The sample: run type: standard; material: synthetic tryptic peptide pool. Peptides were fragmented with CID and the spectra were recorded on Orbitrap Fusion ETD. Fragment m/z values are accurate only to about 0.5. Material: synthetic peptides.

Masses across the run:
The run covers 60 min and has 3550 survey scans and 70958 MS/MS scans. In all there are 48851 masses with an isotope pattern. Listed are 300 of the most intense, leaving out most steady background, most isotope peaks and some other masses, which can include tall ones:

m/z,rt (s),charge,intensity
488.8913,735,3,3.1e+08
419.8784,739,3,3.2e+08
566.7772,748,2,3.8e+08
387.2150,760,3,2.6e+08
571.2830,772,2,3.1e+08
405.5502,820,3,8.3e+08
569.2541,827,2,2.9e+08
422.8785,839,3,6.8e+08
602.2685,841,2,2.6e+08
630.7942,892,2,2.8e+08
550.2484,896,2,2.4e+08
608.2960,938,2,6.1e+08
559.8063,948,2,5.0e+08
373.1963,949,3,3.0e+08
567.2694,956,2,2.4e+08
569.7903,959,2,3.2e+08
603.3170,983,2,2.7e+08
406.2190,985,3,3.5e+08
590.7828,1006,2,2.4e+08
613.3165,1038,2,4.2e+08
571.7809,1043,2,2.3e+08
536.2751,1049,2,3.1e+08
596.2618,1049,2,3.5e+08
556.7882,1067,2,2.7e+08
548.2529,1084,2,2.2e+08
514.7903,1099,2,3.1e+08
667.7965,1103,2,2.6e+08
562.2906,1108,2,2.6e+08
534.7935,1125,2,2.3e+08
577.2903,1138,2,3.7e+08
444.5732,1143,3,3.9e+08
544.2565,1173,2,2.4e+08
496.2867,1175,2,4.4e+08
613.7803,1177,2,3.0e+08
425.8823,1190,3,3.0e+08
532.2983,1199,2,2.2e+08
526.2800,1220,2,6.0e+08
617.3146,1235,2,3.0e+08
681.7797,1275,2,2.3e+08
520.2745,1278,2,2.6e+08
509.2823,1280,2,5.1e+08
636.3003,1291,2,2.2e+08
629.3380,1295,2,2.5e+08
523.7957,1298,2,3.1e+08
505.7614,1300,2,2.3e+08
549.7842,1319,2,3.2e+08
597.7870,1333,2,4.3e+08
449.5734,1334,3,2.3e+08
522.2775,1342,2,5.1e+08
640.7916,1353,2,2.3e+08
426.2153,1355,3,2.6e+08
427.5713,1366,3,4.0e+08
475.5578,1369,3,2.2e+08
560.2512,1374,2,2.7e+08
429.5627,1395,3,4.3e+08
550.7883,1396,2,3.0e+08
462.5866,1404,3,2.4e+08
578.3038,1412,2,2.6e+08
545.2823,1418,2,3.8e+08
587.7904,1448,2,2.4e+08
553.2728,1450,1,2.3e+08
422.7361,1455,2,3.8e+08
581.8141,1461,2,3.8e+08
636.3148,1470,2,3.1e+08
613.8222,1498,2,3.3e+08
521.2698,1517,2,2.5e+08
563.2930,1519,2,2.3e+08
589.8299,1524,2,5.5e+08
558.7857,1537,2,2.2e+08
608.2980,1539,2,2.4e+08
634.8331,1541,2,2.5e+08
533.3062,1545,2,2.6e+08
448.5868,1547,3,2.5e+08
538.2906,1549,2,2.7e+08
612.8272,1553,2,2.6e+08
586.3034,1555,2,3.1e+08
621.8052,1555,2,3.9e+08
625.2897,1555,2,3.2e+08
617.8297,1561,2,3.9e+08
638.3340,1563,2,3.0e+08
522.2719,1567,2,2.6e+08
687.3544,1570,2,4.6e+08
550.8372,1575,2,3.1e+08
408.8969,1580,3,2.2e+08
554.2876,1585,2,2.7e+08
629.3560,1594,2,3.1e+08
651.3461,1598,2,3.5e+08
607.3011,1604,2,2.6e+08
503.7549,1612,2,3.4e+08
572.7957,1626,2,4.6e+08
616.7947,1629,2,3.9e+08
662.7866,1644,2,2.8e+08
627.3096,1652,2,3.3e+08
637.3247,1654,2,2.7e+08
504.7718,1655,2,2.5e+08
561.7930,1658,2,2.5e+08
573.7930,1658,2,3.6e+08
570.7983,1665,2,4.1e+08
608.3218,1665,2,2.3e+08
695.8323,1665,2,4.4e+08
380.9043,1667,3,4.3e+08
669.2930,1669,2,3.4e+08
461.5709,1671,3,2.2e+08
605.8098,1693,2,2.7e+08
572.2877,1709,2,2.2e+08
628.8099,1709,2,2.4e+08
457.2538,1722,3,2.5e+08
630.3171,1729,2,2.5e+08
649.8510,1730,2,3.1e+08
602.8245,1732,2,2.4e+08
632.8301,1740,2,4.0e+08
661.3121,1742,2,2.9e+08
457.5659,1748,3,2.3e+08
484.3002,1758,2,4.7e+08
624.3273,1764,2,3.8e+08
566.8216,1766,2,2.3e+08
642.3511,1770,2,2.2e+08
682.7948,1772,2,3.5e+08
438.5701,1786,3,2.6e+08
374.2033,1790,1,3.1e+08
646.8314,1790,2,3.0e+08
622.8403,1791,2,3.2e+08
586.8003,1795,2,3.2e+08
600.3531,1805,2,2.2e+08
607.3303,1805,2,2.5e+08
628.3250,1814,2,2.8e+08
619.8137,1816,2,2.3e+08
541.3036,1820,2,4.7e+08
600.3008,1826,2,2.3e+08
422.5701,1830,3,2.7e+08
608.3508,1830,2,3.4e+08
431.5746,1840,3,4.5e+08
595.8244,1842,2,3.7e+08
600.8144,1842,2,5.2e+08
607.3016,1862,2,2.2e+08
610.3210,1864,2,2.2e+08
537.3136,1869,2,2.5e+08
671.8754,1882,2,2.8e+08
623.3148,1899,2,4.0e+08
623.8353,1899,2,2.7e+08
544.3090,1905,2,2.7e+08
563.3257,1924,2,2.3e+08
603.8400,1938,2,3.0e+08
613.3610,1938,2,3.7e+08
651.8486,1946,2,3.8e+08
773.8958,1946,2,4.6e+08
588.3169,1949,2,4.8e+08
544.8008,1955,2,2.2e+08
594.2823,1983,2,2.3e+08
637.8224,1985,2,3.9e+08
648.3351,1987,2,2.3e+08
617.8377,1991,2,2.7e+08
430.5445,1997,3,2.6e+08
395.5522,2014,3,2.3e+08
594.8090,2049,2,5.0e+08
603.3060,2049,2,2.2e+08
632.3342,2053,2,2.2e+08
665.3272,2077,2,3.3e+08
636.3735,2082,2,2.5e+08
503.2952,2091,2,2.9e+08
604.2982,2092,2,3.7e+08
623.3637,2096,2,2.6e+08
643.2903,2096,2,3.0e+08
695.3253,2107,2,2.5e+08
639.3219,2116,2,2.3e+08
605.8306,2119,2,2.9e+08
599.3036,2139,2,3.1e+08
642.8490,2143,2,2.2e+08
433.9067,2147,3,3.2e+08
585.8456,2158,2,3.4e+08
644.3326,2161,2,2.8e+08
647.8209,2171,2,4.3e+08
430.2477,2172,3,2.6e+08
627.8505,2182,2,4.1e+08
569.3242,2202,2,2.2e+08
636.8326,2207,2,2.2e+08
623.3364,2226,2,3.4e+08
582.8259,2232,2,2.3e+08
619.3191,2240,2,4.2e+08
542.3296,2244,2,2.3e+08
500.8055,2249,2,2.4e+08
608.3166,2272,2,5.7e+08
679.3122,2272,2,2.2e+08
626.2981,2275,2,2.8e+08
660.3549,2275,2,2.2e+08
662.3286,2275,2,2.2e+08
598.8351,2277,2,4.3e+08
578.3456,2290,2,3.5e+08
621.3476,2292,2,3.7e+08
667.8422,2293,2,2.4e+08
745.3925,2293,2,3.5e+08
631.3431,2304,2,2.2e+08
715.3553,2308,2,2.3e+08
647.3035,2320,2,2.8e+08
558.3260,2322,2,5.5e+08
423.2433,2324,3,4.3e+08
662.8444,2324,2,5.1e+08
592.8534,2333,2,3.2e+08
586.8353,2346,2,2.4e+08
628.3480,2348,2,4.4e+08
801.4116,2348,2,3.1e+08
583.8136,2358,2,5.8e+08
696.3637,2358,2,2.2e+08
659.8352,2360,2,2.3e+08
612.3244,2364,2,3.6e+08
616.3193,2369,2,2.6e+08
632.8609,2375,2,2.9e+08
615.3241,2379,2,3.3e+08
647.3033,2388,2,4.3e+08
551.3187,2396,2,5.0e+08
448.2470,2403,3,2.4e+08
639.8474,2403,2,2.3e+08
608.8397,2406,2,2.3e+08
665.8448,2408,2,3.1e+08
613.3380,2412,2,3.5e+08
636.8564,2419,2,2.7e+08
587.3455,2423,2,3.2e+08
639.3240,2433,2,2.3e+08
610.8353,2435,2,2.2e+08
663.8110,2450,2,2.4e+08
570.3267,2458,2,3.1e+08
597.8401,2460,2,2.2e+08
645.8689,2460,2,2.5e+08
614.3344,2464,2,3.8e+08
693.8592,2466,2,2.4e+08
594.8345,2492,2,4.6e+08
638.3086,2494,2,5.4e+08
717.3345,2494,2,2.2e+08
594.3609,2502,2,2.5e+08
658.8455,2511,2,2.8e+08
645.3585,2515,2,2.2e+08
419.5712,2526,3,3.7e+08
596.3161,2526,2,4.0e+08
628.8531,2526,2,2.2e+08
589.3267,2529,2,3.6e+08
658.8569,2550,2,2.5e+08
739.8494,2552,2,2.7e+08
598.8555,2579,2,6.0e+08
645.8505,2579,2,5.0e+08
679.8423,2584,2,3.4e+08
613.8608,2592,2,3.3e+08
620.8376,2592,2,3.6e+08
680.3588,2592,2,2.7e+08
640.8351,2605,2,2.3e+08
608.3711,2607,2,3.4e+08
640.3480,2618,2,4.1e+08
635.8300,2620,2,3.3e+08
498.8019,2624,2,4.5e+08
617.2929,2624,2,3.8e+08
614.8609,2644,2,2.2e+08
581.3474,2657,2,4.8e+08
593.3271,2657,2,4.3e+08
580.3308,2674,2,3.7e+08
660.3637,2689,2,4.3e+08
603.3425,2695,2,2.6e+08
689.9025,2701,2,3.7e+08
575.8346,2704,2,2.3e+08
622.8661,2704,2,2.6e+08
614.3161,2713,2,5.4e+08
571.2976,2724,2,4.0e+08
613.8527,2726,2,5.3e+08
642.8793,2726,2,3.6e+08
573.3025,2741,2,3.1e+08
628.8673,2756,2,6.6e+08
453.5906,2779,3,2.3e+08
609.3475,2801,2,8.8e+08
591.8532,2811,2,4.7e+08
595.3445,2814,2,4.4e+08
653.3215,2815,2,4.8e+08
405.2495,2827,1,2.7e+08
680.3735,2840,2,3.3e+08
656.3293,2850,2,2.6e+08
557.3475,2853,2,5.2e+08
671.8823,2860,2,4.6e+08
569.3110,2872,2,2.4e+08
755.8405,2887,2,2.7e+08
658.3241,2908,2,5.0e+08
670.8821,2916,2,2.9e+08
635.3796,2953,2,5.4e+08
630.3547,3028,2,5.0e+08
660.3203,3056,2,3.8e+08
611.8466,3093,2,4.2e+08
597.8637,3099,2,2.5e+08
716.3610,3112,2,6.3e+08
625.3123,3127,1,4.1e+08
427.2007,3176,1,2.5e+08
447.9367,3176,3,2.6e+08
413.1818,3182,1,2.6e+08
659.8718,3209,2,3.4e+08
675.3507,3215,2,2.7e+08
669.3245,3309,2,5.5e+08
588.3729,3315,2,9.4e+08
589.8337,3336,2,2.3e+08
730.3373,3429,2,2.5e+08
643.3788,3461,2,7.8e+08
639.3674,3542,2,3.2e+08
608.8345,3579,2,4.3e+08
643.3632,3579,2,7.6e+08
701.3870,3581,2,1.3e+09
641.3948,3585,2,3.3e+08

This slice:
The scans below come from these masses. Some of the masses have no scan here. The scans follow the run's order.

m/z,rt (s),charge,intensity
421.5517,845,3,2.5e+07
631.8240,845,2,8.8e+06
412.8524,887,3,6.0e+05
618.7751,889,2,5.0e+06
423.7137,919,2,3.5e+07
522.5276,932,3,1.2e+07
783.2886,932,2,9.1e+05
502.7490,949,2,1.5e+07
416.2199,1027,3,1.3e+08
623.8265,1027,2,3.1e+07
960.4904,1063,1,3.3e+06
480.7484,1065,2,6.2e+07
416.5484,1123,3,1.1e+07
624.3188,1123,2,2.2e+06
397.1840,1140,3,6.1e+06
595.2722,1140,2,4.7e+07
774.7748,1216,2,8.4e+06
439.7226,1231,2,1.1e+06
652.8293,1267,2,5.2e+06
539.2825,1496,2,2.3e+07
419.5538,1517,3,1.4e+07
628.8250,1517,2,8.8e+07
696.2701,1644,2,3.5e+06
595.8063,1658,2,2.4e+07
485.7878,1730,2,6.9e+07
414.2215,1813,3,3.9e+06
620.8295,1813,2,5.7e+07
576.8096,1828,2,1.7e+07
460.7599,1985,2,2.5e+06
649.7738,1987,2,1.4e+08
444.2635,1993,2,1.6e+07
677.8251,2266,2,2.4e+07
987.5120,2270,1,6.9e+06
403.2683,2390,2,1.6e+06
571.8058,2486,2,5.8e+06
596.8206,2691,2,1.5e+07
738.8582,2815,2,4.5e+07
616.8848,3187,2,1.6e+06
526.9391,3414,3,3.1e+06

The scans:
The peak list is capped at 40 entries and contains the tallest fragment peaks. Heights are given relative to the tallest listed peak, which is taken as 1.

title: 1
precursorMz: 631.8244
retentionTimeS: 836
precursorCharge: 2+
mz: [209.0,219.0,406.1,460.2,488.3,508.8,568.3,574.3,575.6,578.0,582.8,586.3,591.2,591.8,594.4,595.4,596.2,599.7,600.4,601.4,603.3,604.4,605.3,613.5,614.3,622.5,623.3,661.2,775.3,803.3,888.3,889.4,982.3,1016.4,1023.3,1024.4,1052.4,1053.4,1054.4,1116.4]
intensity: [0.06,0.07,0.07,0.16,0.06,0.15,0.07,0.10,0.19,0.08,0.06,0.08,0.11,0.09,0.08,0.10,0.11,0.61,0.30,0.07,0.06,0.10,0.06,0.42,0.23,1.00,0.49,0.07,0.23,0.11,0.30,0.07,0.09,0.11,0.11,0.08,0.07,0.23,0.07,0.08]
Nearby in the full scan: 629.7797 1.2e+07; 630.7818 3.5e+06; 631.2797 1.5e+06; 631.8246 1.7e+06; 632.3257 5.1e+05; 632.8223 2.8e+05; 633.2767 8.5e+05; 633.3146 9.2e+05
Peak identities:
- 622.5: precursor-H2O^2
- 888.3: y(8)
- 775.3: y(7)
- 460.2: y(4)
- 508.8: y(9)^2
- 803.3: b(7)
- 1016.4: y(9)
- 574.3: y(5)
- 1116.4: b(10)
- 889.4: y(8) iso1
- 219.0: a(2)
- 661.2: y(6)
- 488.3: b(4)
Candidates:
#1 M[Oxidation]VKLNSNPSEK, 0.99

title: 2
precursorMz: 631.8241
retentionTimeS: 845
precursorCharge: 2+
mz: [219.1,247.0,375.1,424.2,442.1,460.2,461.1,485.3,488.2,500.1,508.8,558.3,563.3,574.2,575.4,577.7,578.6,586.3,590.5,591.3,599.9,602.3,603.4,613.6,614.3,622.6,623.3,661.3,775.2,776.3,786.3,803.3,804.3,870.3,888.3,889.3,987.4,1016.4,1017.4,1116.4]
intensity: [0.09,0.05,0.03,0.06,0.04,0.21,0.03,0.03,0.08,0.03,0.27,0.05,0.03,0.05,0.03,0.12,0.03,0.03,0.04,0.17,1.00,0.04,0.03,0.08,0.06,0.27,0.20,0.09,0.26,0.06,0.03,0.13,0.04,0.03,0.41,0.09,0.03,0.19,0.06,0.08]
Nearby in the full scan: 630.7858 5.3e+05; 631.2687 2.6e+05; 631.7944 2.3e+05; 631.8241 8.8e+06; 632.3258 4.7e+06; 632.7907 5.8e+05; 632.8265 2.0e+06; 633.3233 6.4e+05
Same precursor as scan 1 and at about the same time. Recurring here: that scan's b(7), b(10), y(4), y(6), y(7), y(8), y(9) and y(9)^2.
Peak identities:
- 888.3: y(8)
- 622.6: precursor-H2O^2
- 508.8: y(9)^2
- 775.2: y(7)
- 460.2: y(4)
- 1016.4: y(9)
- 803.3: b(7)
- 889.3: y(8) iso1
- 219.1: a(2)
- 661.3: y(6)
- 1116.4: b(10)
- 488.2: b(4)
- 776.3: y(7) iso1
- 1017.4: y(9) iso1
- 247.0: b(2)
- 558.3: y(10)^2
- 442.1: y(4)-H2O
- 602.3: b(5)
- 804.3: b(7) iso1
- 870.3: y(8)-H2O
- 987.4: b(9)
- 786.3: b(7)-NH3
- 375.1: b(3)
- 461.1: y(4) iso1
Candidates:
#1 M[Oxidation]VKLNSNPSEK, 0.99

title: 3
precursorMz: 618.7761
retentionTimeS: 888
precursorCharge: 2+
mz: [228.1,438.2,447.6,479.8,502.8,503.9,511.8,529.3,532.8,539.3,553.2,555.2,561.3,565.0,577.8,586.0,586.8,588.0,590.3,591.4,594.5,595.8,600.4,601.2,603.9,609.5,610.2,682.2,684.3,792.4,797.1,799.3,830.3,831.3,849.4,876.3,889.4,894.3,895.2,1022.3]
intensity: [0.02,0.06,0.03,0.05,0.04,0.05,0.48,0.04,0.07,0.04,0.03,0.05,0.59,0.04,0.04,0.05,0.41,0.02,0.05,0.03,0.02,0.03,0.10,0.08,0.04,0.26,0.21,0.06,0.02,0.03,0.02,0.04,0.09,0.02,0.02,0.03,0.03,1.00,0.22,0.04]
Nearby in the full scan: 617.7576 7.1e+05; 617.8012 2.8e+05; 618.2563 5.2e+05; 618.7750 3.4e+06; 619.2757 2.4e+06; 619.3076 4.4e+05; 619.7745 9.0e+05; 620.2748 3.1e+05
Peak identities:
- 894.3: y(8)
- 561.3: y(10)^2
- 511.8: y(9)^2
- 609.5: precursor-H2O^2
- 895.2: y(8) iso1
- 438.2: y(4)
- 682.2: y(6)
- 555.2: b(5)
- 799.3: b(7)
- 1022.3: y(9)
- 876.3: y(8)-H2O
- 553.2: y(5)
- 684.3: b(6)
- 797.1: y(7)
Candidates:
#1 DVKPDEDM[Oxidation]SGK, 0.99

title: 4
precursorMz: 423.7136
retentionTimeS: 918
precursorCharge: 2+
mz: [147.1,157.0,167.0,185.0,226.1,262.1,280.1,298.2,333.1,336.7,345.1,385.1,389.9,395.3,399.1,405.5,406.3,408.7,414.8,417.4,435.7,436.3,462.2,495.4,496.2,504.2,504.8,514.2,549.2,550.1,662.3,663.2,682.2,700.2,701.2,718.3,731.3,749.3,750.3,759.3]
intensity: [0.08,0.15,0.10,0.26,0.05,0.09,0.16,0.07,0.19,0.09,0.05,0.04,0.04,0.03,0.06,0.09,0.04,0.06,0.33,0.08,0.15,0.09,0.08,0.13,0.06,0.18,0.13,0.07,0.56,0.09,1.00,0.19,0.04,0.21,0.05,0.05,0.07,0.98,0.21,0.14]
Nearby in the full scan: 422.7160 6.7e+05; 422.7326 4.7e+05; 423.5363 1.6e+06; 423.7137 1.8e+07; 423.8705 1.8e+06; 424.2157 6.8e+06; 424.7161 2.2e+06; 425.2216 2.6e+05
Peak identities:
- 662.3: y(6)
- 749.3: y(7)
- 549.2: y(5)
- 414.8: precursor-H2O^2
- 185.0: b(2)
- 750.3: y(7) iso1
- 700.2: b(7)
- 333.1: y(3)
- 663.2: y(6) iso1
- 280.1: b(3)-H2O
- 157.0: a(2)
- 167.0: b(2)-H2O
- 550.1: y(5) iso1
- 262.1: y(2)
- 462.2: y(4)
- 147.1: y(1)
- 514.2: b(5)
- 731.3: y(7)-H2O
- 298.2: b(3)
- 701.2: b(7) iso1
- 385.1: b(4)
- 682.2: b(7)-H2O
Candidates:
#1 PSLSEADK, 0.99

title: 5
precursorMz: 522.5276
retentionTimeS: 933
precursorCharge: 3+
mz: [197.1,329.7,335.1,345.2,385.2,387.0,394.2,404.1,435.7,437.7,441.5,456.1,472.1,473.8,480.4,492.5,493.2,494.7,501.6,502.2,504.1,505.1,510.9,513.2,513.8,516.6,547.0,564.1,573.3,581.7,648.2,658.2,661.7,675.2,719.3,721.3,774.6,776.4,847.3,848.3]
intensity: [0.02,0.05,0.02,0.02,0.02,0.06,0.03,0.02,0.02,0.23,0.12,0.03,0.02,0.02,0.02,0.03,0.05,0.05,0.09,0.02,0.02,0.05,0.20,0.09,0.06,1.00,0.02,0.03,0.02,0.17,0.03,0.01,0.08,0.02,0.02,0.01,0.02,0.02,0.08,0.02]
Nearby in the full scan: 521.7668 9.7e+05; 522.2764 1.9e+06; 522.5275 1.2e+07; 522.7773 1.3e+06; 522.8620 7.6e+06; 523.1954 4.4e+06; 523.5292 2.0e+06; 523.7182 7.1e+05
Peak identities:
- 516.6: precursor-H2O^3
- 437.7: y(6)^2
- 581.7: y(8)^2
- 441.5: y(9)^3
- 501.6: y(7)^2
- 661.7: y(9)^2
- 387.0: b(3)-NH3
- 329.7: y(4)^2
- 394.2: y(5)^2
- 564.1: b(4)
- 472.1: y(3)
- 675.2: b(5)-NH3
Candidates:
#1 QDC[Carbamidomethyl]C[Carbamidomethyl]QSEWHC[Carbamidomethyl]R, 0.99

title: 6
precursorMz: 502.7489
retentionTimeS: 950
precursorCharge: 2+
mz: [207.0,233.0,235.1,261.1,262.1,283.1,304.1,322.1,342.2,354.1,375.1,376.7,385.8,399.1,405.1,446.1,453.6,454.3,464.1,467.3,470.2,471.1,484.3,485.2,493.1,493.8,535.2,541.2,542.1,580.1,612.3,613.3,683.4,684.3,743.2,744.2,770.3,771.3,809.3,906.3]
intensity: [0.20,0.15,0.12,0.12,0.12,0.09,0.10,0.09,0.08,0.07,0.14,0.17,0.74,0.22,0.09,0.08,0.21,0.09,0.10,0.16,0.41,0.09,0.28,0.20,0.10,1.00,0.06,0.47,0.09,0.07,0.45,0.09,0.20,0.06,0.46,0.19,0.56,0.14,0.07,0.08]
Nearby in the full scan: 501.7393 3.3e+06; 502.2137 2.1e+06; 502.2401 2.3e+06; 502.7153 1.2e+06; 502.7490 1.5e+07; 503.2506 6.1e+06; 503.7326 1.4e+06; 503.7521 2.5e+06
Peak identities:
- 493.8: precursor-H2O^2
- 385.8: y(8)^2
- 770.3: y(8)
- 541.2: y(5)
- 743.2: b(8)
- 612.3: y(6)
- 470.2: y(4)
- 399.1: y(3)
- 683.4: y(7)
- 207.0: a(2)
- 744.2: b(8) iso1
- 467.3: y(9)^2
- 771.3: y(8) iso1
- 375.1: b(4)-H2O
- 262.1: y(2)
- 235.1: b(2)
- 304.1: b(3)-H2O
- 464.1: b(5)
- 542.1: y(5) iso1
- 613.3: y(6) iso1
- 322.1: b(3)
- 471.1: y(4) iso1
- 342.2: y(7)^2
- 446.1: b(5)-H2O
- 535.2: b(6)
- 684.3: y(7) iso1
Candidates:
#1 AYSAAAAHSR, 0.99

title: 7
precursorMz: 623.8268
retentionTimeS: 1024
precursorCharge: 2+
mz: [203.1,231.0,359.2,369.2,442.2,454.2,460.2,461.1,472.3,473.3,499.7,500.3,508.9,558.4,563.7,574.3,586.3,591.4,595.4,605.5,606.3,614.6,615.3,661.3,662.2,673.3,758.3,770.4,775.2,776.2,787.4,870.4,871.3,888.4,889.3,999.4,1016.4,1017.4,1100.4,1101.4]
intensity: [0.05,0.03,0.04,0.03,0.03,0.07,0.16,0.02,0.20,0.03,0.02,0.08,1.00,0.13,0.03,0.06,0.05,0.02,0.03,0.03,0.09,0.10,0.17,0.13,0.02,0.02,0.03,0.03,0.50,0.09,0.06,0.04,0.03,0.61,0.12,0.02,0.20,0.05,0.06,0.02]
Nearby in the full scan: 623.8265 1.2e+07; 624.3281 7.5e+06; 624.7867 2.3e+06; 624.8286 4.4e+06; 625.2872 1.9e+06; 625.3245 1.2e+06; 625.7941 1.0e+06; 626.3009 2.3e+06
Relative to scan 2, this peptide measures about 15.99 Da lighter. Shared peaks include scan 2's y(4), y(6), y(7), y(8), y(9), y(9)^2 and y(10)^2. Shifted by that mass: scan 2's b(2) to 231.0, b(3) to 359.2, b(4) to 472.3, b(5) to 586.3, b(7) to 787.4.
Peak identities:
- 508.9: y(9)^2
- 888.4: y(8)
- 775.2: y(7)
- 1016.4: y(9)
- 472.3: b(4)
- 460.2: y(4)
- 661.3: y(6)
- 558.4: y(10)^2
- 889.3: y(8) iso1
- 614.6: precursor-H2O^2
- 776.2: y(7) iso1
- 454.2: b(4)-H2O
- 787.4: b(7)
- 1100.4: b(10)
- 574.3: y(5)
- 203.1: a(2)
- 586.3: b(5)
- 1017.4: y(9) iso1
- 359.2: b(3)
- 870.4: y(8)-H2O
- 442.2: y(4)-H2O
- 758.3: y(7)-NH3
- 231.0: b(2)
- 473.3: b(4) iso1
- 770.4: b(7)-NH3
- 999.4: y(9)-NH3
- 673.3: b(6)
- 499.7: y(9)-H2O^2
- 662.2: y(6) iso1
- 461.1: y(4) iso1
- 1101.4: b(10) iso1
Candidates:
#1 MVKLNSNPSEK, 0.99

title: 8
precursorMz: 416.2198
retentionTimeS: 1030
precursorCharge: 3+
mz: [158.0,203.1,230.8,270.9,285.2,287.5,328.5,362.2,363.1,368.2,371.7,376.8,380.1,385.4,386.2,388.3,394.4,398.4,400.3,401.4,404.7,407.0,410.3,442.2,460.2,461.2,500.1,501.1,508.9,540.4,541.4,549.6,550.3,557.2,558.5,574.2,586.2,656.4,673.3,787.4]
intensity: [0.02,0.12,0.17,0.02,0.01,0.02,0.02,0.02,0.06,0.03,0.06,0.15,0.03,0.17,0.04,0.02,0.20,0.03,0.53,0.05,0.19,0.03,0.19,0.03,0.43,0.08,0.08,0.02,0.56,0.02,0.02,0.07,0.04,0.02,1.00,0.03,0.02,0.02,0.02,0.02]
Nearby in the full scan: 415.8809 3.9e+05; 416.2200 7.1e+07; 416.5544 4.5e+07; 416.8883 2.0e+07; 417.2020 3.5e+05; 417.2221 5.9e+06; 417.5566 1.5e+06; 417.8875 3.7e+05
Same neutral mass as scan 7, in a different charge state and at about the same time. Recurring here: that scan's b(5), b(6), b(7), y(4), y(5), y(9)^2 and y(10)^2.
Peak identities:
- 558.5: y(10)^2
- 508.9: y(9)^2
- 460.2: y(4)
- 394.4: b(7)^2
- 410.3: precursor-H2O^3
- 230.8: y(4)^2 or b(2)
- 203.1: a(2)
- 461.2: y(4) iso1
- 363.1: y(3)
- 442.2: y(4)-H2O
- 574.2: y(5)
- 673.3: b(6)
- 388.3: y(7)^2
- 557.2: y(5)-NH3
- 586.2: b(5)
- 787.4: b(7)
Candidates:
#1 MVKLNSNPSEK, 0.99

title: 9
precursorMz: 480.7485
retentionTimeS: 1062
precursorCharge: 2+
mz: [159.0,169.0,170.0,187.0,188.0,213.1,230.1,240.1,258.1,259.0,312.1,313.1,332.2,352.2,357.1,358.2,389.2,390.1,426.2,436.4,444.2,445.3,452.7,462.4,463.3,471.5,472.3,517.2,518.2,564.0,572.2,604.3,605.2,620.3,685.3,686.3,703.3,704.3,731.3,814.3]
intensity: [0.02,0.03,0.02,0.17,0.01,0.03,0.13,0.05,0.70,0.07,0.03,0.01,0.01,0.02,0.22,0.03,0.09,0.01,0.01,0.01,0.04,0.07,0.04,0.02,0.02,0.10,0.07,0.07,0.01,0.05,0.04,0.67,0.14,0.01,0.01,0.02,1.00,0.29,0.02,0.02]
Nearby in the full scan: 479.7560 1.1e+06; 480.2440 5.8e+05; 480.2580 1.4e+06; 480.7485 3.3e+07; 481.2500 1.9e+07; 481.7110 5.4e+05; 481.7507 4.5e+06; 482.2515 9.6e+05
Peak identities:
- 703.3: y(8)
- 258.1: b(2)
- 604.3: y(7)
- 704.3: y(8) iso1
- 357.1: b(3)
- 605.2: y(7) iso1
- 230.1: a(2)
- 471.5: precursor-H2O^2
- 389.2: y(5)
- 517.2: y(6)
- 445.3: y(9)^2
- 240.1: b(2)-H2O
- 444.2: b(4)
- 572.2: b(5)
- 358.2: b(3) iso1
- 352.2: y(8)^2
- 159.0: W immonium
- 814.3: b(9)
- 685.3: y(8)-H2O
- 332.2: y(4)
- 518.2: y(6) iso1
- 390.1: y(5) iso1
- 426.2: b(4)-H2O
Candidates:
#1 AWVSQGGGAK, 0.99

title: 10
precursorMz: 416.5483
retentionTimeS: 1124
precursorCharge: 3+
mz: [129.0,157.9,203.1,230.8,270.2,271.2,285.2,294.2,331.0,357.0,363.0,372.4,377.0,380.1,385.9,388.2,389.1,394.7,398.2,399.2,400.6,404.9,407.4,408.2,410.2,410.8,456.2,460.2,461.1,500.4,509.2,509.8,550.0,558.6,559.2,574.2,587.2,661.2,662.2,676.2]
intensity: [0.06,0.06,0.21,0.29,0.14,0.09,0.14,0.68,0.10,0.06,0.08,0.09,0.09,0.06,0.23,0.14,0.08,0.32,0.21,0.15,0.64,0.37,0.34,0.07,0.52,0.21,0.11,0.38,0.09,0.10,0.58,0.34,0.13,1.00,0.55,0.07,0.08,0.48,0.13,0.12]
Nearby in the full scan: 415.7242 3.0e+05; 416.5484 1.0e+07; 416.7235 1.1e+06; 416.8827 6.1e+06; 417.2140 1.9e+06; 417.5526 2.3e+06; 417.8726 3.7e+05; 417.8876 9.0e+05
Compared with scan 7, the neutral mass is about 0.98 Da heavier. The peaks in common include scan 7's y(4), y(5), y(6), y(9)^2 and y(10)^2.
Peak identities:
- 558.6: y(10)^2
- 294.2: b(5)^2
- 509.2: y(9)^2
- 661.2: y(6)
- 460.2: y(4)
- 394.7: b(7)^2
- 410.8: precursor-H2O^3
- 203.1: a(2)
- 285.2: b(5)-H2O^2
- 662.2: y(6) iso1
- 331.0: y(6)^2 or a(3)
- 500.4: y(9)-H2O^2
- 461.1: y(4) iso1
- 587.2: b(5)
- 363.0: y(3)
- 574.2: y(5)
- 129.0: y(1)-H2O
Candidates:
#1 MVKLN[Deamidated]SNPSEK, 0.90

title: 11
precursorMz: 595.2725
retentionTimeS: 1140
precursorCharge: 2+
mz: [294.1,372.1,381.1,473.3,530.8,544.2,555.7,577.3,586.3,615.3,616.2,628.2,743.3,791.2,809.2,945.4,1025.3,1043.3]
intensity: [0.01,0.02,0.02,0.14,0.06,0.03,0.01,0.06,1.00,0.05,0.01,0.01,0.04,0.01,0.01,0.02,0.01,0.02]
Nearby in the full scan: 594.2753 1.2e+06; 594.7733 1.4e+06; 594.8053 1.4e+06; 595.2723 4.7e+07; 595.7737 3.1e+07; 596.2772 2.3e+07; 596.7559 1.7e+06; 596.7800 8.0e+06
Peak identities:
- 586.3: precursor-H2O^2
- 473.3: y(8)^2
- 530.8: y(9)^2
- 615.3: y(5)
- 743.3: y(6)
- 544.2: y(4)
- 381.1: y(3)
- 1043.3: b(9)
- 1025.3: b(9)-H2O
- 791.2: b(7)-H2O
- 294.1: y(2)
- 628.2: b(6)-H2O
- 809.2: b(7)
- 616.2: y(5) iso1
Candidates:
#1 EDSDKAYSFK, 0.99

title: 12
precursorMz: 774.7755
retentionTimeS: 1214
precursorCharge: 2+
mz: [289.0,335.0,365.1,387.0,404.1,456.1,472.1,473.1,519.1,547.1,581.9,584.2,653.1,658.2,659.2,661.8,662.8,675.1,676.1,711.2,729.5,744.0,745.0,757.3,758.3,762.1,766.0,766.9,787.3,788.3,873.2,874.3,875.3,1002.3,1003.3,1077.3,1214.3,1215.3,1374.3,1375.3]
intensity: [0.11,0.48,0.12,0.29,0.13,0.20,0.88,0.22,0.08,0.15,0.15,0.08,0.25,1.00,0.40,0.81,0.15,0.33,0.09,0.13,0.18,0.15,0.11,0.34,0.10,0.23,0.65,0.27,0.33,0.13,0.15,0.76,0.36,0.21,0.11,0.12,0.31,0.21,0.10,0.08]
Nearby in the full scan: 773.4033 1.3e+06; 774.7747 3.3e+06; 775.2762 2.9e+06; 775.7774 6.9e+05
Compared with scan 5, the neutral mass is about 17.02 Da lighter. Recurring here: that scan's y(3), y(8)^2 and y(9)^2. Shifted by that mass: scan 5's b(4) to 547.1.
Peak identities:
- 658.2: y(4)
- 472.1: y(3)
- 661.8: y(9)^2
- 874.3: y(6)
- 766.0: precursor-H2O^2
- 335.0: y(2)
- 659.2: y(4) iso1
- 875.3: y(6) iso1
- 675.1: b(5)
- 787.3: y(5)
- 1214.3: b(9)
- 387.0: b(3)
- 762.1: b(6)
- 473.1: y(3) iso1
- 1002.3: y(7)
- 1215.3: b(9) iso1
- 581.9: y(8)^2
- 873.2: b(7)-H2O
- 547.1: b(4)
- 744.0: b(6)-H2O
- 788.3: y(5) iso1
- 1077.3: b(8)
- 1003.3: y(7) iso1
- 1374.3: b(10)
- 676.1: b(5) iso1
- 1375.3: b(10) iso1
- 519.1: a(4)
Candidates:
#1 [Gln->pyro-Glu]-QDC[Carbamidomethyl]C[Carbamidomethyl]QSEWHC[Carbamidomethyl]R, 0.99

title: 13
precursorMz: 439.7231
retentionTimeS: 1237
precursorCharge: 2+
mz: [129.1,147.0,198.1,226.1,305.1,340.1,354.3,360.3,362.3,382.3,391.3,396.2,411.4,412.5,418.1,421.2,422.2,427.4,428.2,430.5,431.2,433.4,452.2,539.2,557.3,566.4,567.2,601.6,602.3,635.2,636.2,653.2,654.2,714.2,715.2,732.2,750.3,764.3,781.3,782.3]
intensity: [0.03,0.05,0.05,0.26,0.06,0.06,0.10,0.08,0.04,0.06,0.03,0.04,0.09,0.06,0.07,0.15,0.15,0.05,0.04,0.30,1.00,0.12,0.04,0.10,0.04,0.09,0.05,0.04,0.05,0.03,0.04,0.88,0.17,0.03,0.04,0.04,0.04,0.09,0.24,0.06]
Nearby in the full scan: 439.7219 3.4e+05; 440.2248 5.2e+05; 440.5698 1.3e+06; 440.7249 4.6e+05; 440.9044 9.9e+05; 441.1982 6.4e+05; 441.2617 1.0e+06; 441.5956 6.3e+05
Peak identities:
- 653.2: y(6)
- 430.5: precursor-H2O^2
- 226.1: b(2)
- 781.3: y(7)
- 654.2: y(6) iso1
- 539.2: y(5)
- 764.3: y(7)-NH3
- 340.1: b(3)
- 782.3: y(7) iso1
- 305.1: y(3)
- 198.1: a(2)
- 147.0: y(1)
- 636.2: y(6)-NH3
- 715.2: b(7)-NH3
- 557.3: b(5)-NH3
- 452.2: y(4)
- 732.2: b(7)
- 391.3: y(7)^2
- 714.2: b(7)-H2O
- 129.1: y(1)-H2O
- 635.2: y(6)-H2O
Candidates:
#1 PQNSFSAK, 0.99

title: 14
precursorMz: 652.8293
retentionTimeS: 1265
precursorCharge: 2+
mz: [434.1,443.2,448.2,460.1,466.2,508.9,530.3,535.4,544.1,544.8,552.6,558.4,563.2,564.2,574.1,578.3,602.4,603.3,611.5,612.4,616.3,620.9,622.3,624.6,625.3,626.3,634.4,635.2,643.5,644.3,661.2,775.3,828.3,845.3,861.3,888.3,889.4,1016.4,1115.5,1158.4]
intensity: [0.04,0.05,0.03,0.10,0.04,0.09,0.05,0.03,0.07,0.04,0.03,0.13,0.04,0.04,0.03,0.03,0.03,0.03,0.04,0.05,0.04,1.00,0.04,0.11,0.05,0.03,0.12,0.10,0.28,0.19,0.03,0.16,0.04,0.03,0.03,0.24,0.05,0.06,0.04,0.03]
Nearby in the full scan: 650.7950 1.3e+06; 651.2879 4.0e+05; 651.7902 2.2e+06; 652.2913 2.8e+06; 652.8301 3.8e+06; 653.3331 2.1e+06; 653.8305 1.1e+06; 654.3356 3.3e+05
Against scan 1, this peptide measures about 42.01 Da heavier. The peaks in common include scan 1's y(4), y(5), y(6), y(7), y(8), y(9) and y(9)^2. Shifted by that mass: scan 1's b(4) to 530.3, b(7) to 845.3, b(10) to 1158.4.
Peak identities:
- 643.5: precursor-H2O^2
- 888.3: y(8)
- 775.3: y(7)
- 558.4: y(10)^2
- 460.1: y(4)
- 508.9: y(9)^2
- 1016.4: y(9)
- 889.4: y(8) iso1
- 443.2: y(4)-NH3
- 530.3: b(4)
- 1115.5: y(10)
- 828.3: b(7)-NH3
- 616.3: a(5)
- 845.3: b(7)
- 574.1: y(5)
- 661.2: y(6)
- 1158.4: b(10)
Candidates:
#1 [Acetyl]-M[Oxidation]VKLNSNPSEK, 0.99

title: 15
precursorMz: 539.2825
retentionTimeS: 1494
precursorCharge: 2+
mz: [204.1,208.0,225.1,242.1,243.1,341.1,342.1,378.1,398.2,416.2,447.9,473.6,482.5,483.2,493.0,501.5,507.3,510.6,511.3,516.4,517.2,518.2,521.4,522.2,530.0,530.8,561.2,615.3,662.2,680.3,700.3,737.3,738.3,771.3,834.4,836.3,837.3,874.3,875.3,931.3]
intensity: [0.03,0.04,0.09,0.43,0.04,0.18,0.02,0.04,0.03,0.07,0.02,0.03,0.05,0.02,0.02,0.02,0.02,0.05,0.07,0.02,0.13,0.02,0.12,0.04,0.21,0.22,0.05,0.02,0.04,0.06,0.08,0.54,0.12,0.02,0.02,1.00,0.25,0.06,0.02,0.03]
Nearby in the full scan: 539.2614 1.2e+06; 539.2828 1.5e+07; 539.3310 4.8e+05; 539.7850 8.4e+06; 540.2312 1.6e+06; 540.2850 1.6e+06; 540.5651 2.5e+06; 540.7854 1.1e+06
Peak identities:
- 836.3: y(8)
- 737.3: y(7)
- 242.1: b(2)
- 837.3: y(8) iso1
- 530.0: precursor-H2O^2
- 341.1: b(3)
- 517.2: y(5)
- 738.3: y(7) iso1
- 225.1: b(2)-NH3
- 416.2: y(4)
- 680.3: y(6)
- 874.3: b(8)
- 561.2: b(5)
- 204.1: y(2)
- 931.3: b(9)
- 518.2: y(5) iso1
- 875.3: b(8) iso1
Candidates:
#1 LQVGYTPDGK, 0.99

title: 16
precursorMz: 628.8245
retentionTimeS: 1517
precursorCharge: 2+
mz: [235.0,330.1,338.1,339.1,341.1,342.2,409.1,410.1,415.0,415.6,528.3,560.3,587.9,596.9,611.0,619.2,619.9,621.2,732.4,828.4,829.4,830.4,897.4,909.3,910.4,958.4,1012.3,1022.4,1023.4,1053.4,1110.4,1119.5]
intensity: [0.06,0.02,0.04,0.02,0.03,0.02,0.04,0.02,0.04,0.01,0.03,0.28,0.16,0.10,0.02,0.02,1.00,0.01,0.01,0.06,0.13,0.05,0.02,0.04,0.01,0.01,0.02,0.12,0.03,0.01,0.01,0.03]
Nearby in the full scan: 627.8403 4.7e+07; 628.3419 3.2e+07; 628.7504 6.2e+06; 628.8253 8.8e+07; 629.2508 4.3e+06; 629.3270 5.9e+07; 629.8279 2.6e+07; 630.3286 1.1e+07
Peak identities:
- 619.9: precursor-H2O^2
- 560.3: y(10)^2
- 1022.4: y(9)
- 235.0: b(2)
- 909.3: y(8)
- 1023.4: y(9) iso1
- 528.3: y(5)
- 1119.5: y(10)
- 330.1: b(3)-H2O
- 1053.4: b(9)
- 1110.4: b(10)
- 910.4: y(8) iso1
Candidates:
#1 HPLAM[Oxidation]YPNLGK, 0.99

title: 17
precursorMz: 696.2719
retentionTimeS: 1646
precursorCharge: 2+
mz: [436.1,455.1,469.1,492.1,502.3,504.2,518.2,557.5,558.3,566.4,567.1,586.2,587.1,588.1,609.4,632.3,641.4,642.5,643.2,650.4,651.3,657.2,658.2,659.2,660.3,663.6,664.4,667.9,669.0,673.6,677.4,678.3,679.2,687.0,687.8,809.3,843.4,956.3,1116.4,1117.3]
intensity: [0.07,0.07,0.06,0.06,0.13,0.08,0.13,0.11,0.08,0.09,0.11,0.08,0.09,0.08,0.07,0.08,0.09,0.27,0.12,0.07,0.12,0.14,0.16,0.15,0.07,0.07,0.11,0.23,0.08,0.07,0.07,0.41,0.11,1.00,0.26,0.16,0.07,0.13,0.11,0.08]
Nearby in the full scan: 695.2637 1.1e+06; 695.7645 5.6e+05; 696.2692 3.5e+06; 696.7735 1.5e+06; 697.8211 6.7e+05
Peak identities:
- 687.0: precursor-H2O^2
- 809.3: y(7)
- 956.3: y(8)
- 651.3: y(5)
- 1116.4: y(9)
- 504.2: y(4)
- 436.1: b(3)
Candidates:
#1 DC[Carbamidomethyl]C[Carbamidomethyl]FGTFNDQK, 0.99

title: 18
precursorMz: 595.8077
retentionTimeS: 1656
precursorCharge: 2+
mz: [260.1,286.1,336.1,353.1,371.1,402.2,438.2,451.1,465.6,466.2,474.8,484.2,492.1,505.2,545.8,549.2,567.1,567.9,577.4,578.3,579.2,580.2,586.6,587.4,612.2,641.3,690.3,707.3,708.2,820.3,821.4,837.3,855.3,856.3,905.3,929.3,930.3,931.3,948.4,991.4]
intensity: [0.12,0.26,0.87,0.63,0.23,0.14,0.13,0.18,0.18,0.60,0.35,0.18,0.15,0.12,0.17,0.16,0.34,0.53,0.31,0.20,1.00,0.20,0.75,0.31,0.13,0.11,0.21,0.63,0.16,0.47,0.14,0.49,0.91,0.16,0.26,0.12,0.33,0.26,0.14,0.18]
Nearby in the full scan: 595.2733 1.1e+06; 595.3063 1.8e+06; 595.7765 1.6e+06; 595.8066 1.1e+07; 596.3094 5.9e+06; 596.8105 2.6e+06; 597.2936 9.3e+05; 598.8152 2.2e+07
Peak identities:
- 579.2: y(5)
- 855.3: b(7)
- 336.1: y(3)
- 586.6: precursor-H2O^2
- 353.1: b(3)-H2O
- 707.3: y(6)
- 466.2: b(4)-H2O
- 837.3: b(7)-H2O
- 820.3: y(7)
- 474.8: y(8)^2
- 371.1: b(3)
- 690.3: y(6)-NH3
- 580.2: y(5) iso1
- 991.4: b(9)-H2O
- 484.2: b(4)
- 451.1: y(4)
- 708.2: y(6) iso1
- 856.3: b(7) iso1
- 948.4: y(8)
- 821.4: y(7) iso1
- 612.2: b(5)
- 505.2: b(9)^2
Candidates:
#1 EIQLQKDPGY, 0.99

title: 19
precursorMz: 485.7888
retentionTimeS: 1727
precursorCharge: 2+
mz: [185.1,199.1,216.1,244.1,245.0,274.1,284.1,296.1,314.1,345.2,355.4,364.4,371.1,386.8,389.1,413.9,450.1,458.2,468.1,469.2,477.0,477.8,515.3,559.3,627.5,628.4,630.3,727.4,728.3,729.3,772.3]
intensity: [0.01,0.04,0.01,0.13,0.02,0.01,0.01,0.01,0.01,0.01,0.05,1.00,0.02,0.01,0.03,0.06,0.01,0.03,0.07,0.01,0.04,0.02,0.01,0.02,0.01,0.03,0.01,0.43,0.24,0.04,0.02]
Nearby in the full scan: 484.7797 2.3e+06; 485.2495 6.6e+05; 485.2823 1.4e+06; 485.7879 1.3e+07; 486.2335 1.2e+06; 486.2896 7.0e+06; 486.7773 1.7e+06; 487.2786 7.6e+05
Peak identities:
- 364.4: y(7)^2
- 727.4: y(7)
- 728.3: y(7) iso1
- 244.1: b(3)
- 413.9: y(8)^2
- 477.0: precursor-H2O^2
- 458.2: y(4)
- 345.2: y(3)
- 274.1: y(2)
Candidates:
#1 SGVPATLAVR, 0.99

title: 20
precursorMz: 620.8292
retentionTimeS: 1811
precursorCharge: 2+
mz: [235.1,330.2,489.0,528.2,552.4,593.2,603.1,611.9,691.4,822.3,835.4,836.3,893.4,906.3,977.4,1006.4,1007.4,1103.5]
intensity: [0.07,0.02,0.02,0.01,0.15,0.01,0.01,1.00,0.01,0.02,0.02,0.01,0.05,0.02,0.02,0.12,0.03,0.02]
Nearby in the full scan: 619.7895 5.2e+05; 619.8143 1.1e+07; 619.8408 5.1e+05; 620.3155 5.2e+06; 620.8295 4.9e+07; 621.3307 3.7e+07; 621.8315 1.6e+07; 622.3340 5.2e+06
Compared with scan 16, the neutral mass is about 15.99 Da lighter. Recurring here: that scan's b(2). Shifted by that mass, divided by the ion's charge: that scan's y(8) to 893.4, y(9) to 1006.4, y(10) to 1103.5, y(10)^2 to 552.4.
Peak identities:
- 611.9: precursor-H2O^2
- 552.4: y(10)^2
- 1006.4: y(9)
- 235.1: b(2)
- 893.4: y(8)
- 1007.4: y(9) iso1
- 330.2: b(3)-H2O
- 1103.5: y(10)
- 906.3: b(8)-H2O
Candidates:
#1 HPLAMYPNLGK, 0.99

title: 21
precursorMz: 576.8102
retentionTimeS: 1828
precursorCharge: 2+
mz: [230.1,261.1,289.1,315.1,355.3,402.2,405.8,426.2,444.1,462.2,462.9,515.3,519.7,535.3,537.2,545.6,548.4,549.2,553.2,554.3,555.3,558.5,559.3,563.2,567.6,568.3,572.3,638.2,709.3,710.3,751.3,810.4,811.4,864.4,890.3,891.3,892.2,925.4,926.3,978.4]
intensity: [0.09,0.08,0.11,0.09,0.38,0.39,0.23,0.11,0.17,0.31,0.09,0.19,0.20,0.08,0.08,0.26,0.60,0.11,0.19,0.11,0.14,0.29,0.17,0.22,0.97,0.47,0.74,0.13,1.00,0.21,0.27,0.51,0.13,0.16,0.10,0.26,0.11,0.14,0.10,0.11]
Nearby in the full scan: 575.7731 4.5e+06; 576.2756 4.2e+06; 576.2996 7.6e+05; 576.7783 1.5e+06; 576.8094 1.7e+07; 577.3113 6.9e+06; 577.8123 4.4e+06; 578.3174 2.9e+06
Peak identities:
- 709.3: y(6)
- 567.6: precursor-H2O^2
- 572.3: y(5)
- 548.4: y(10)^2
- 810.4: y(7)
- 402.2: y(3)
- 355.3: y(6)^2
- 462.2: y(8)^2
- 751.3: b(8)
- 405.8: y(7)^2
- 563.2: b(6)-H2O
- 710.3: y(6) iso1
- 519.7: y(9)^2
- 553.2: a(6)
- 515.3: y(4)
- 444.1: b(5)
- 864.4: b(9)
- 555.3: y(5)-NH3
- 638.2: b(7)
- 811.4: y(7) iso1
- 978.4: b(10)
- 289.1: y(2)
- 426.2: b(5)-H2O
- 315.1: a(4)
- 230.1: b(3)
Candidates:
#1 GGDLTHGIINR, 0.99

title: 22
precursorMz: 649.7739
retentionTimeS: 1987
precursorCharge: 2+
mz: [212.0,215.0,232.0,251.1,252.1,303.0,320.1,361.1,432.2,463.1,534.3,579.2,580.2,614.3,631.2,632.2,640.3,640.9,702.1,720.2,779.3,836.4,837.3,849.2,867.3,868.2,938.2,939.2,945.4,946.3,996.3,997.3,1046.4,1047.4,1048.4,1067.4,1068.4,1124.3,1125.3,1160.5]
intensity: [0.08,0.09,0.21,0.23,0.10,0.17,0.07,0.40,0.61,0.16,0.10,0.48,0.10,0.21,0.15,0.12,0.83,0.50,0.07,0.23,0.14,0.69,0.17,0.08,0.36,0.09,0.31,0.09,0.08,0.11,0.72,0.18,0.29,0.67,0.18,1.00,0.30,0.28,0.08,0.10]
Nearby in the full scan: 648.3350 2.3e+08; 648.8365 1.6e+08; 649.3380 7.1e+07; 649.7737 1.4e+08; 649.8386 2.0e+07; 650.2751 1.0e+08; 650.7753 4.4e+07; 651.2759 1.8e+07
Peak identities:
- 1067.4: y(9)
- 996.3: y(8)
- 836.4: y(7)
- 432.2: y(3)
- 640.9: precursor-H2O^2
- 579.2: y(4)
- 361.1: y(2)
- 867.3: b(8)
- 938.2: b(9)
- 1068.4: y(9) iso1
- 1124.3: b(10)
- 720.2: b(7)
- 614.3: y(10)^2
- 232.0: b(2)
- 997.3: y(8) iso1
- 837.3: y(7) iso1
- 303.0: b(3)
- 463.1: b(4)
- 779.3: y(6)
- 534.3: y(9)^2
- 580.2: y(4) iso1
- 215.0: b(2)-NH3
- 939.2: b(9) iso1
- 868.2: b(8) iso1
- 1125.3: b(10) iso1
- 849.2: b(8)-H2O
- 702.1: b(7)-H2O
Candidates:
#1 AC[Carbamidomethyl]AC[Carbamidomethyl]GEAFAWR, 0.99

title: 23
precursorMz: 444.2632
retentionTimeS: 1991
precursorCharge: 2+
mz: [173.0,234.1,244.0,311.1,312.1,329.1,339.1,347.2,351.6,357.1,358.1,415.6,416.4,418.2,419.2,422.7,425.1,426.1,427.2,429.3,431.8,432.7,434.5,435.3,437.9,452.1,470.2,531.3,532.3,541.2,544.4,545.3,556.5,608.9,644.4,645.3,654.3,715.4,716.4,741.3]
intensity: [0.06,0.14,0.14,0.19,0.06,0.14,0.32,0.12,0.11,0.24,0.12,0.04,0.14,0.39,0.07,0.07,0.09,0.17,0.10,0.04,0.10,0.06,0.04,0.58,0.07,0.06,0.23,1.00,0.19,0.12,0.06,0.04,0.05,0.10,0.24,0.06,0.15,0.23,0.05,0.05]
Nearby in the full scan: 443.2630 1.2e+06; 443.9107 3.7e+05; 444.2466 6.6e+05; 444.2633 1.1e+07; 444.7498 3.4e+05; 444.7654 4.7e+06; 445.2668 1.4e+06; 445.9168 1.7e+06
Peak identities:
- 531.3: y(5)
- 435.3: precursor-H2O^2
- 418.2: y(4)
- 339.1: b(4)-H2O
- 357.1: b(4)
- 470.2: b(5)
- 532.3: y(5) iso1
- 654.3: b(7)
- 234.1: y(2)
- 329.1: y(3)-H2O or a(4)
- 541.2: b(6)
- 347.2: y(3)
- 419.2: y(4) iso1
- 452.1: b(5)-H2O
- 741.3: b(8)
Candidates:
#1 GEAVIALSK, 0.99

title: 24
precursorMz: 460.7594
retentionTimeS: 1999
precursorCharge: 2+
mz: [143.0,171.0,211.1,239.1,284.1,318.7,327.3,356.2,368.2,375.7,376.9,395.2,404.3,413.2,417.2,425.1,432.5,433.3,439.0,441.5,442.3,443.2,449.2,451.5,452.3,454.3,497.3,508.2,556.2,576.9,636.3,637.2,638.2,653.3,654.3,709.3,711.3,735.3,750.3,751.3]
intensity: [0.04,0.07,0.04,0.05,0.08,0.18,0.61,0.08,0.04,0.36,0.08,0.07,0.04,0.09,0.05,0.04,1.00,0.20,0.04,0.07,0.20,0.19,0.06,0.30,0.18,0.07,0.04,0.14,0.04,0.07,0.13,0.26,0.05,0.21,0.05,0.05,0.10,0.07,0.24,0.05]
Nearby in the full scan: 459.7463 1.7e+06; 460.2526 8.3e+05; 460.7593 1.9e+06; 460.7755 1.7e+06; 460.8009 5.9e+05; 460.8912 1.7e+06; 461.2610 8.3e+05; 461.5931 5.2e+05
Peak identities:
- 432.5: y(7)^2
- 375.7: y(6)^2
- 451.5: precursor-H2O^2
- 637.2: y(5)
- 750.3: y(6)
- 508.2: y(4)
- 413.2: b(4)
- 284.1: b(3)
- 171.0: b(2)
- 751.3: y(6) iso1
- 638.2: y(5) iso1
- 143.0: a(2)
Candidates:
#1 GLLEIM[Oxidation]TK, 0.99

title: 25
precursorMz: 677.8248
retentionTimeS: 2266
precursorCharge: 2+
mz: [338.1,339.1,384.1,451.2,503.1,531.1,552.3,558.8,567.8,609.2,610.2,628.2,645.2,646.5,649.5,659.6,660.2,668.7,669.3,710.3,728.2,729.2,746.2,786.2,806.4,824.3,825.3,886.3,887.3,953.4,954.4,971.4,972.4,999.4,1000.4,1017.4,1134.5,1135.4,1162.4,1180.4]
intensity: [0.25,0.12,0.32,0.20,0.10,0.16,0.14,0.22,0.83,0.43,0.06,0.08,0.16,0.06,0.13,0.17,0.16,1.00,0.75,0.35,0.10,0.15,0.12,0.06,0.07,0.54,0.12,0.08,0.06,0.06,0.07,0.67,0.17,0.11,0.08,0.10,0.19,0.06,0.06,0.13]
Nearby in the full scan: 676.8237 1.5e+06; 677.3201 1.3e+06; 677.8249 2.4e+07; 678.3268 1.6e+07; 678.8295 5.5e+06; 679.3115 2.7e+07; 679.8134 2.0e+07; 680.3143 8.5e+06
Peak identities:
- 668.7: precursor-H2O^2
- 567.8: y(9)^2
- 971.4: y(8)
- 824.3: y(7)
- 609.2: y(5)
- 710.3: y(6)
- 384.1: b(3)
- 338.1: y(2)
- 558.8: y(9)-H2O^2
- 451.2: y(3)
- 1134.5: y(9)
- 972.4: y(8) iso1
- 531.1: b(4)
- 645.2: b(5)
- 729.2: b(6)-NH3
- 552.3: y(4)
- 649.5: y(10)^2
- 1180.4: b(10)
- 746.2: b(6)
- 825.3: y(7) iso1
- 999.4: b(9)-H2O
- 1017.4: b(9)
- 503.1: a(4)
- 728.2: b(6)-H2O
- 886.3: b(8)-H2O
- 628.2: b(5)-NH3
- 806.4: y(7)-H2O
- 954.4: y(8)-NH3
- 610.2: y(5) iso1
- 1135.4: y(9) iso1
- 1162.4: b(10)-H2O
- 953.4: y(8)-H2O
- 786.2: b(7)-NH3
Candidates:
#1 GYYFNTGTLYR, 0.99

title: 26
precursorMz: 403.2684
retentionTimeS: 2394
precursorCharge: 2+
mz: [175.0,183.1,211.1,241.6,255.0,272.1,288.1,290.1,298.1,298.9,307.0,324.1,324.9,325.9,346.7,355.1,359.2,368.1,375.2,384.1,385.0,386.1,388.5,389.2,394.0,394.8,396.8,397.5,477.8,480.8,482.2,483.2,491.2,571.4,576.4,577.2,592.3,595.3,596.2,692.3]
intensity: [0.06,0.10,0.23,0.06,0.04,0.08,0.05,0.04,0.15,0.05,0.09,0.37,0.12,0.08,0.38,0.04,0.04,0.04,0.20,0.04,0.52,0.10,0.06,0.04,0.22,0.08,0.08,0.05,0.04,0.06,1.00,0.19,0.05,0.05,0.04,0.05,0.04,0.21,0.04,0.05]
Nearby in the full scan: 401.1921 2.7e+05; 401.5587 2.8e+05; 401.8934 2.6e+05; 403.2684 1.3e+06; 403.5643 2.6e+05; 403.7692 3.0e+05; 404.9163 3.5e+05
Peak identities:
- 482.2: y(4)
- 385.0: y(3)
- 346.7: y(6)^2
- 324.1: b(3)
- 211.1: b(2)
- 394.0: precursor-H2O^2
- 595.3: y(5)
- 483.2: y(4) iso1
- 298.1: y(5)^2
- 386.1: y(3) iso1
- 183.1: a(2)
- 241.6: y(4)^2
- 288.1: y(2)
- 692.3: y(6)
- 596.2: y(5) iso1
- 368.1: y(3)-NH3
Candidates:
#1 LPLPPRL, 0.99

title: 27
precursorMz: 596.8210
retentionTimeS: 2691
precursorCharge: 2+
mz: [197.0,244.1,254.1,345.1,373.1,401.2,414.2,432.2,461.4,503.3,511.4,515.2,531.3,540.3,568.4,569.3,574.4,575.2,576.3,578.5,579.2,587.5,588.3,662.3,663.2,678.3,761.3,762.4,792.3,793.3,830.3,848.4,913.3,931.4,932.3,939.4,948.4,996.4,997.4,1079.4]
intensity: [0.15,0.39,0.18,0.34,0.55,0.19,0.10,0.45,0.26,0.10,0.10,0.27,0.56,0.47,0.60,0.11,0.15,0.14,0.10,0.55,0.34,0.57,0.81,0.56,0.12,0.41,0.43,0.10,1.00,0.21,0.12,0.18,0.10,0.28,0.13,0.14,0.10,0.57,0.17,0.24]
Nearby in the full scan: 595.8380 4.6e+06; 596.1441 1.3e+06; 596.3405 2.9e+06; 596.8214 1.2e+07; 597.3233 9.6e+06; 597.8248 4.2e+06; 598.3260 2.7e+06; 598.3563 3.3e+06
Peak identities: none
Candidates: unknown

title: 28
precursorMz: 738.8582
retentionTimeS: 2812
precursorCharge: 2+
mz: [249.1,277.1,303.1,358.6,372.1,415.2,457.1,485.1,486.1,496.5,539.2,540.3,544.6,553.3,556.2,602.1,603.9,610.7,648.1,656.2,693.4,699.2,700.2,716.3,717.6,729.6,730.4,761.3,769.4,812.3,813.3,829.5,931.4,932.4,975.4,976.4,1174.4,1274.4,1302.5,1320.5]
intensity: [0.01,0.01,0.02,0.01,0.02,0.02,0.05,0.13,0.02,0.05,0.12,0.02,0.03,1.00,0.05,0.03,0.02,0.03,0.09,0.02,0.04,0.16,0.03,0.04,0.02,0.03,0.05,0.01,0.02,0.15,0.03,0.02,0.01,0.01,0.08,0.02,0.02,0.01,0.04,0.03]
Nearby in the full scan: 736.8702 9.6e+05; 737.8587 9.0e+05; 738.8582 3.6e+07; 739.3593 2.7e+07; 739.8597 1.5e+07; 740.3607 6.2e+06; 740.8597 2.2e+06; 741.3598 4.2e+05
Peak identities:
- 553.3: y(8)^2
- 699.2: y(5)-NH3
- 812.3: y(6)-NH3
- 485.1: b(4)
- 539.2: y(4)-NH3
- 648.1: b(5)
- 975.4: y(7)-NH3
- 457.1: a(4)
- 556.2: y(4)
- 716.3: y(5)
- 1302.5: b(10)
- 813.3: y(6)-NH3 iso1
- 610.7: y(9)^2
- 700.2: y(5)-NH3 iso1
- 829.5: y(6)
- 1174.4: b(9)
- 976.4: y(7)-NH3 iso1
- 303.1: y(2)
- 540.3: y(4)-NH3 iso1
- 486.1: b(4) iso1
- 761.3: b(6)
Candidates:
#1 C[Pyro-carbamidomethyl]LDLYLC[Carbamidomethyl]PRQR, 0.75

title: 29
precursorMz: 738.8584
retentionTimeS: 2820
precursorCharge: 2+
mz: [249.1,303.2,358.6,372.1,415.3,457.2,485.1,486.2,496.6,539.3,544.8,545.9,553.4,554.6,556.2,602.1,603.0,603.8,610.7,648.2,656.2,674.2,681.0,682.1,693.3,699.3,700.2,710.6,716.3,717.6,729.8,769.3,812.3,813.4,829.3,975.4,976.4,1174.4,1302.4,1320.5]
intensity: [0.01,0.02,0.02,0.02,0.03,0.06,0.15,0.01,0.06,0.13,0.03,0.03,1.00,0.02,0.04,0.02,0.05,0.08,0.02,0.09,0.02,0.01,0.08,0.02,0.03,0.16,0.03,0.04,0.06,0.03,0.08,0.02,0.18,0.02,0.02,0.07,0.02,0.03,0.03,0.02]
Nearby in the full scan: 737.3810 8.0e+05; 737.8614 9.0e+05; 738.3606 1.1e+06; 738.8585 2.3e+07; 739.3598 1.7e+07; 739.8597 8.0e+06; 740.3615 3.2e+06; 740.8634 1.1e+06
Peak identities:
- 553.4: y(8)^2
- 812.3: y(6)-NH3
- 699.3: y(5)-NH3
- 485.1: b(4)
- 539.3: y(4)-NH3
- 648.2: b(5)
- 729.8: precursor-H2O^2
- 975.4: y(7)-NH3
- 496.6: y(7)^2
- 457.2: a(4)
- 716.3: y(5)
- 556.2: y(4)
- 415.3: y(6)^2
- 1302.4: b(10)
- 700.2: y(5)-NH3 iso1
- 1174.4: b(9)
- 610.7: y(9)^2
- 829.3: y(6)
- 976.4: y(7)-NH3 iso1
- 813.4: y(6)-NH3 iso1
- 372.1: b(3)
- 303.2: y(2)
- 486.2: b(4) iso1
Candidates:
#1 C[Pyro-carbamidomethyl]LDLYLC[Carbamidomethyl]PRQR, 0.75

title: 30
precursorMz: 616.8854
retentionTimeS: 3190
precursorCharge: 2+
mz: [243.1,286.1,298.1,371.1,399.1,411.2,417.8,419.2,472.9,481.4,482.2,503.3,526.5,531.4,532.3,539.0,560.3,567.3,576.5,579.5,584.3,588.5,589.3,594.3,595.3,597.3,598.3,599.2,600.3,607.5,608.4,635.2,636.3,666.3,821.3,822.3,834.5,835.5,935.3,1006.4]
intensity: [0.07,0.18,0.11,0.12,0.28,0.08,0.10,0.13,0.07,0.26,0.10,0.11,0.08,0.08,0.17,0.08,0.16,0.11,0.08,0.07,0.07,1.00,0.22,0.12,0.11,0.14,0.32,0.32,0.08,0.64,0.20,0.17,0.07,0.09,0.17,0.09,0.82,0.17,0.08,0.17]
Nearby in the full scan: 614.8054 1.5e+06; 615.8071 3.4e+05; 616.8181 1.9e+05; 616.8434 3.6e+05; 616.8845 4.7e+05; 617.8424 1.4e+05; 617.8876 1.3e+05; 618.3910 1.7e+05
Peak identities: none
Candidates: none found

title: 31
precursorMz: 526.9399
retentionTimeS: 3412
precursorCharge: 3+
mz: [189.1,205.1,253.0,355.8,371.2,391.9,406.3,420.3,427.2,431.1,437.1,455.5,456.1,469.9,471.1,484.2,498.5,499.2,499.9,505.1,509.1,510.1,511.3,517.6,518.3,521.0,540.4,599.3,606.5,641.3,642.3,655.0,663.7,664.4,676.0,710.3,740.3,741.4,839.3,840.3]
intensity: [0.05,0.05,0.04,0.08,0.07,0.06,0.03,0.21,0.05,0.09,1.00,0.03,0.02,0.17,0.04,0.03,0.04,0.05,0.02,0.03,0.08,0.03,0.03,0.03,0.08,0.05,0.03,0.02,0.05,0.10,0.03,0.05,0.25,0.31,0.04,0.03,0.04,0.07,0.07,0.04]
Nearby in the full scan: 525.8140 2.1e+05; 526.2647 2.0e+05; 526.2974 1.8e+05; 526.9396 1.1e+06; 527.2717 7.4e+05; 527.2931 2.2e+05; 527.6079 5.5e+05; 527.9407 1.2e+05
Peak identities:
- 469.9: b(11)^2
- 641.3: y(7)
- 642.3: y(7) iso1
Candidates:
#1 TPAPGGTMPGAALAGPGR, 0.45

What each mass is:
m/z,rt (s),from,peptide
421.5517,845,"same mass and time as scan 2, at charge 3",M[Oxidation]VKLNSNPSEK
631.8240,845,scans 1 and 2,M[Oxidation]VKLNSNPSEK
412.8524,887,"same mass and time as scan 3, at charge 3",DVKPDEDM[Oxidation]SGK
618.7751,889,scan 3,DVKPDEDM[Oxidation]SGK
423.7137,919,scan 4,PSLSEADK
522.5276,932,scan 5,QDC[Carbamidomethyl]C[Carbamidomethyl]QSEWHC[Carbamidomethyl]R
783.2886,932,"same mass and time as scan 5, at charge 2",QDC[Carbamidomethyl]C[Carbamidomethyl]QSEWHC[Carbamidomethyl]R
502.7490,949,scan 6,AYSAAAAHSR
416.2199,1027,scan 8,MVKLNSNPSEK
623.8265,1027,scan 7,MVKLNSNPSEK
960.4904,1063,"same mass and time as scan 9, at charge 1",AWVSQGGGAK
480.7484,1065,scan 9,AWVSQGGGAK
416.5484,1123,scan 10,MVKLN[Deamidated]SNPSEK
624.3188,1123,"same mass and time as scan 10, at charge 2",MVKLN[Deamidated]SNPSEK
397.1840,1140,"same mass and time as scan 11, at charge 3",EDSDKAYSFK
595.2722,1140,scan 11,EDSDKAYSFK
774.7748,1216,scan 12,[Gln->pyro-Glu]-QDC[Carbamidomethyl]C[Carbamidomethyl]QSEWHC[Carbamidomethyl]R
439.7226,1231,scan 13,PQNSFSAK
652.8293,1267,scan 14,[Acetyl]-M[Oxidation]VKLNSNPSEK
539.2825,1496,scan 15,LQVGYTPDGK
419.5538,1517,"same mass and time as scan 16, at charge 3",HPLAM[Oxidation]YPNLGK
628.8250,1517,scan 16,HPLAM[Oxidation]YPNLGK
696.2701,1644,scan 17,DC[Carbamidomethyl]C[Carbamidomethyl]FGTFNDQK
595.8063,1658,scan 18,EIQLQKDPGY
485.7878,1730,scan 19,SGVPATLAVR
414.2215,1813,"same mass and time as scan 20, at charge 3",HPLAMYPNLGK
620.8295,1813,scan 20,HPLAMYPNLGK
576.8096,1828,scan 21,GGDLTHGIINR
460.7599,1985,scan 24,GLLEIM[Oxidation]TK
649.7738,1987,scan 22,AC[Carbamidomethyl]AC[Carbamidomethyl]GEAFAWR
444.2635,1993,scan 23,GEAVIALSK
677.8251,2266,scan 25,GYYFNTGTLYR
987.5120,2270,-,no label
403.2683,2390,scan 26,LPLPPRL
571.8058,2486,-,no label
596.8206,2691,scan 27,no label
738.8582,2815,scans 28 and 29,C[Pyro-carbamidomethyl]LDLYLC[Carbamidomethyl]PRQR (uncertain)
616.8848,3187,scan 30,no label
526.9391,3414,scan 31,TPAPGGTMPGAALAGPGR (only a guess)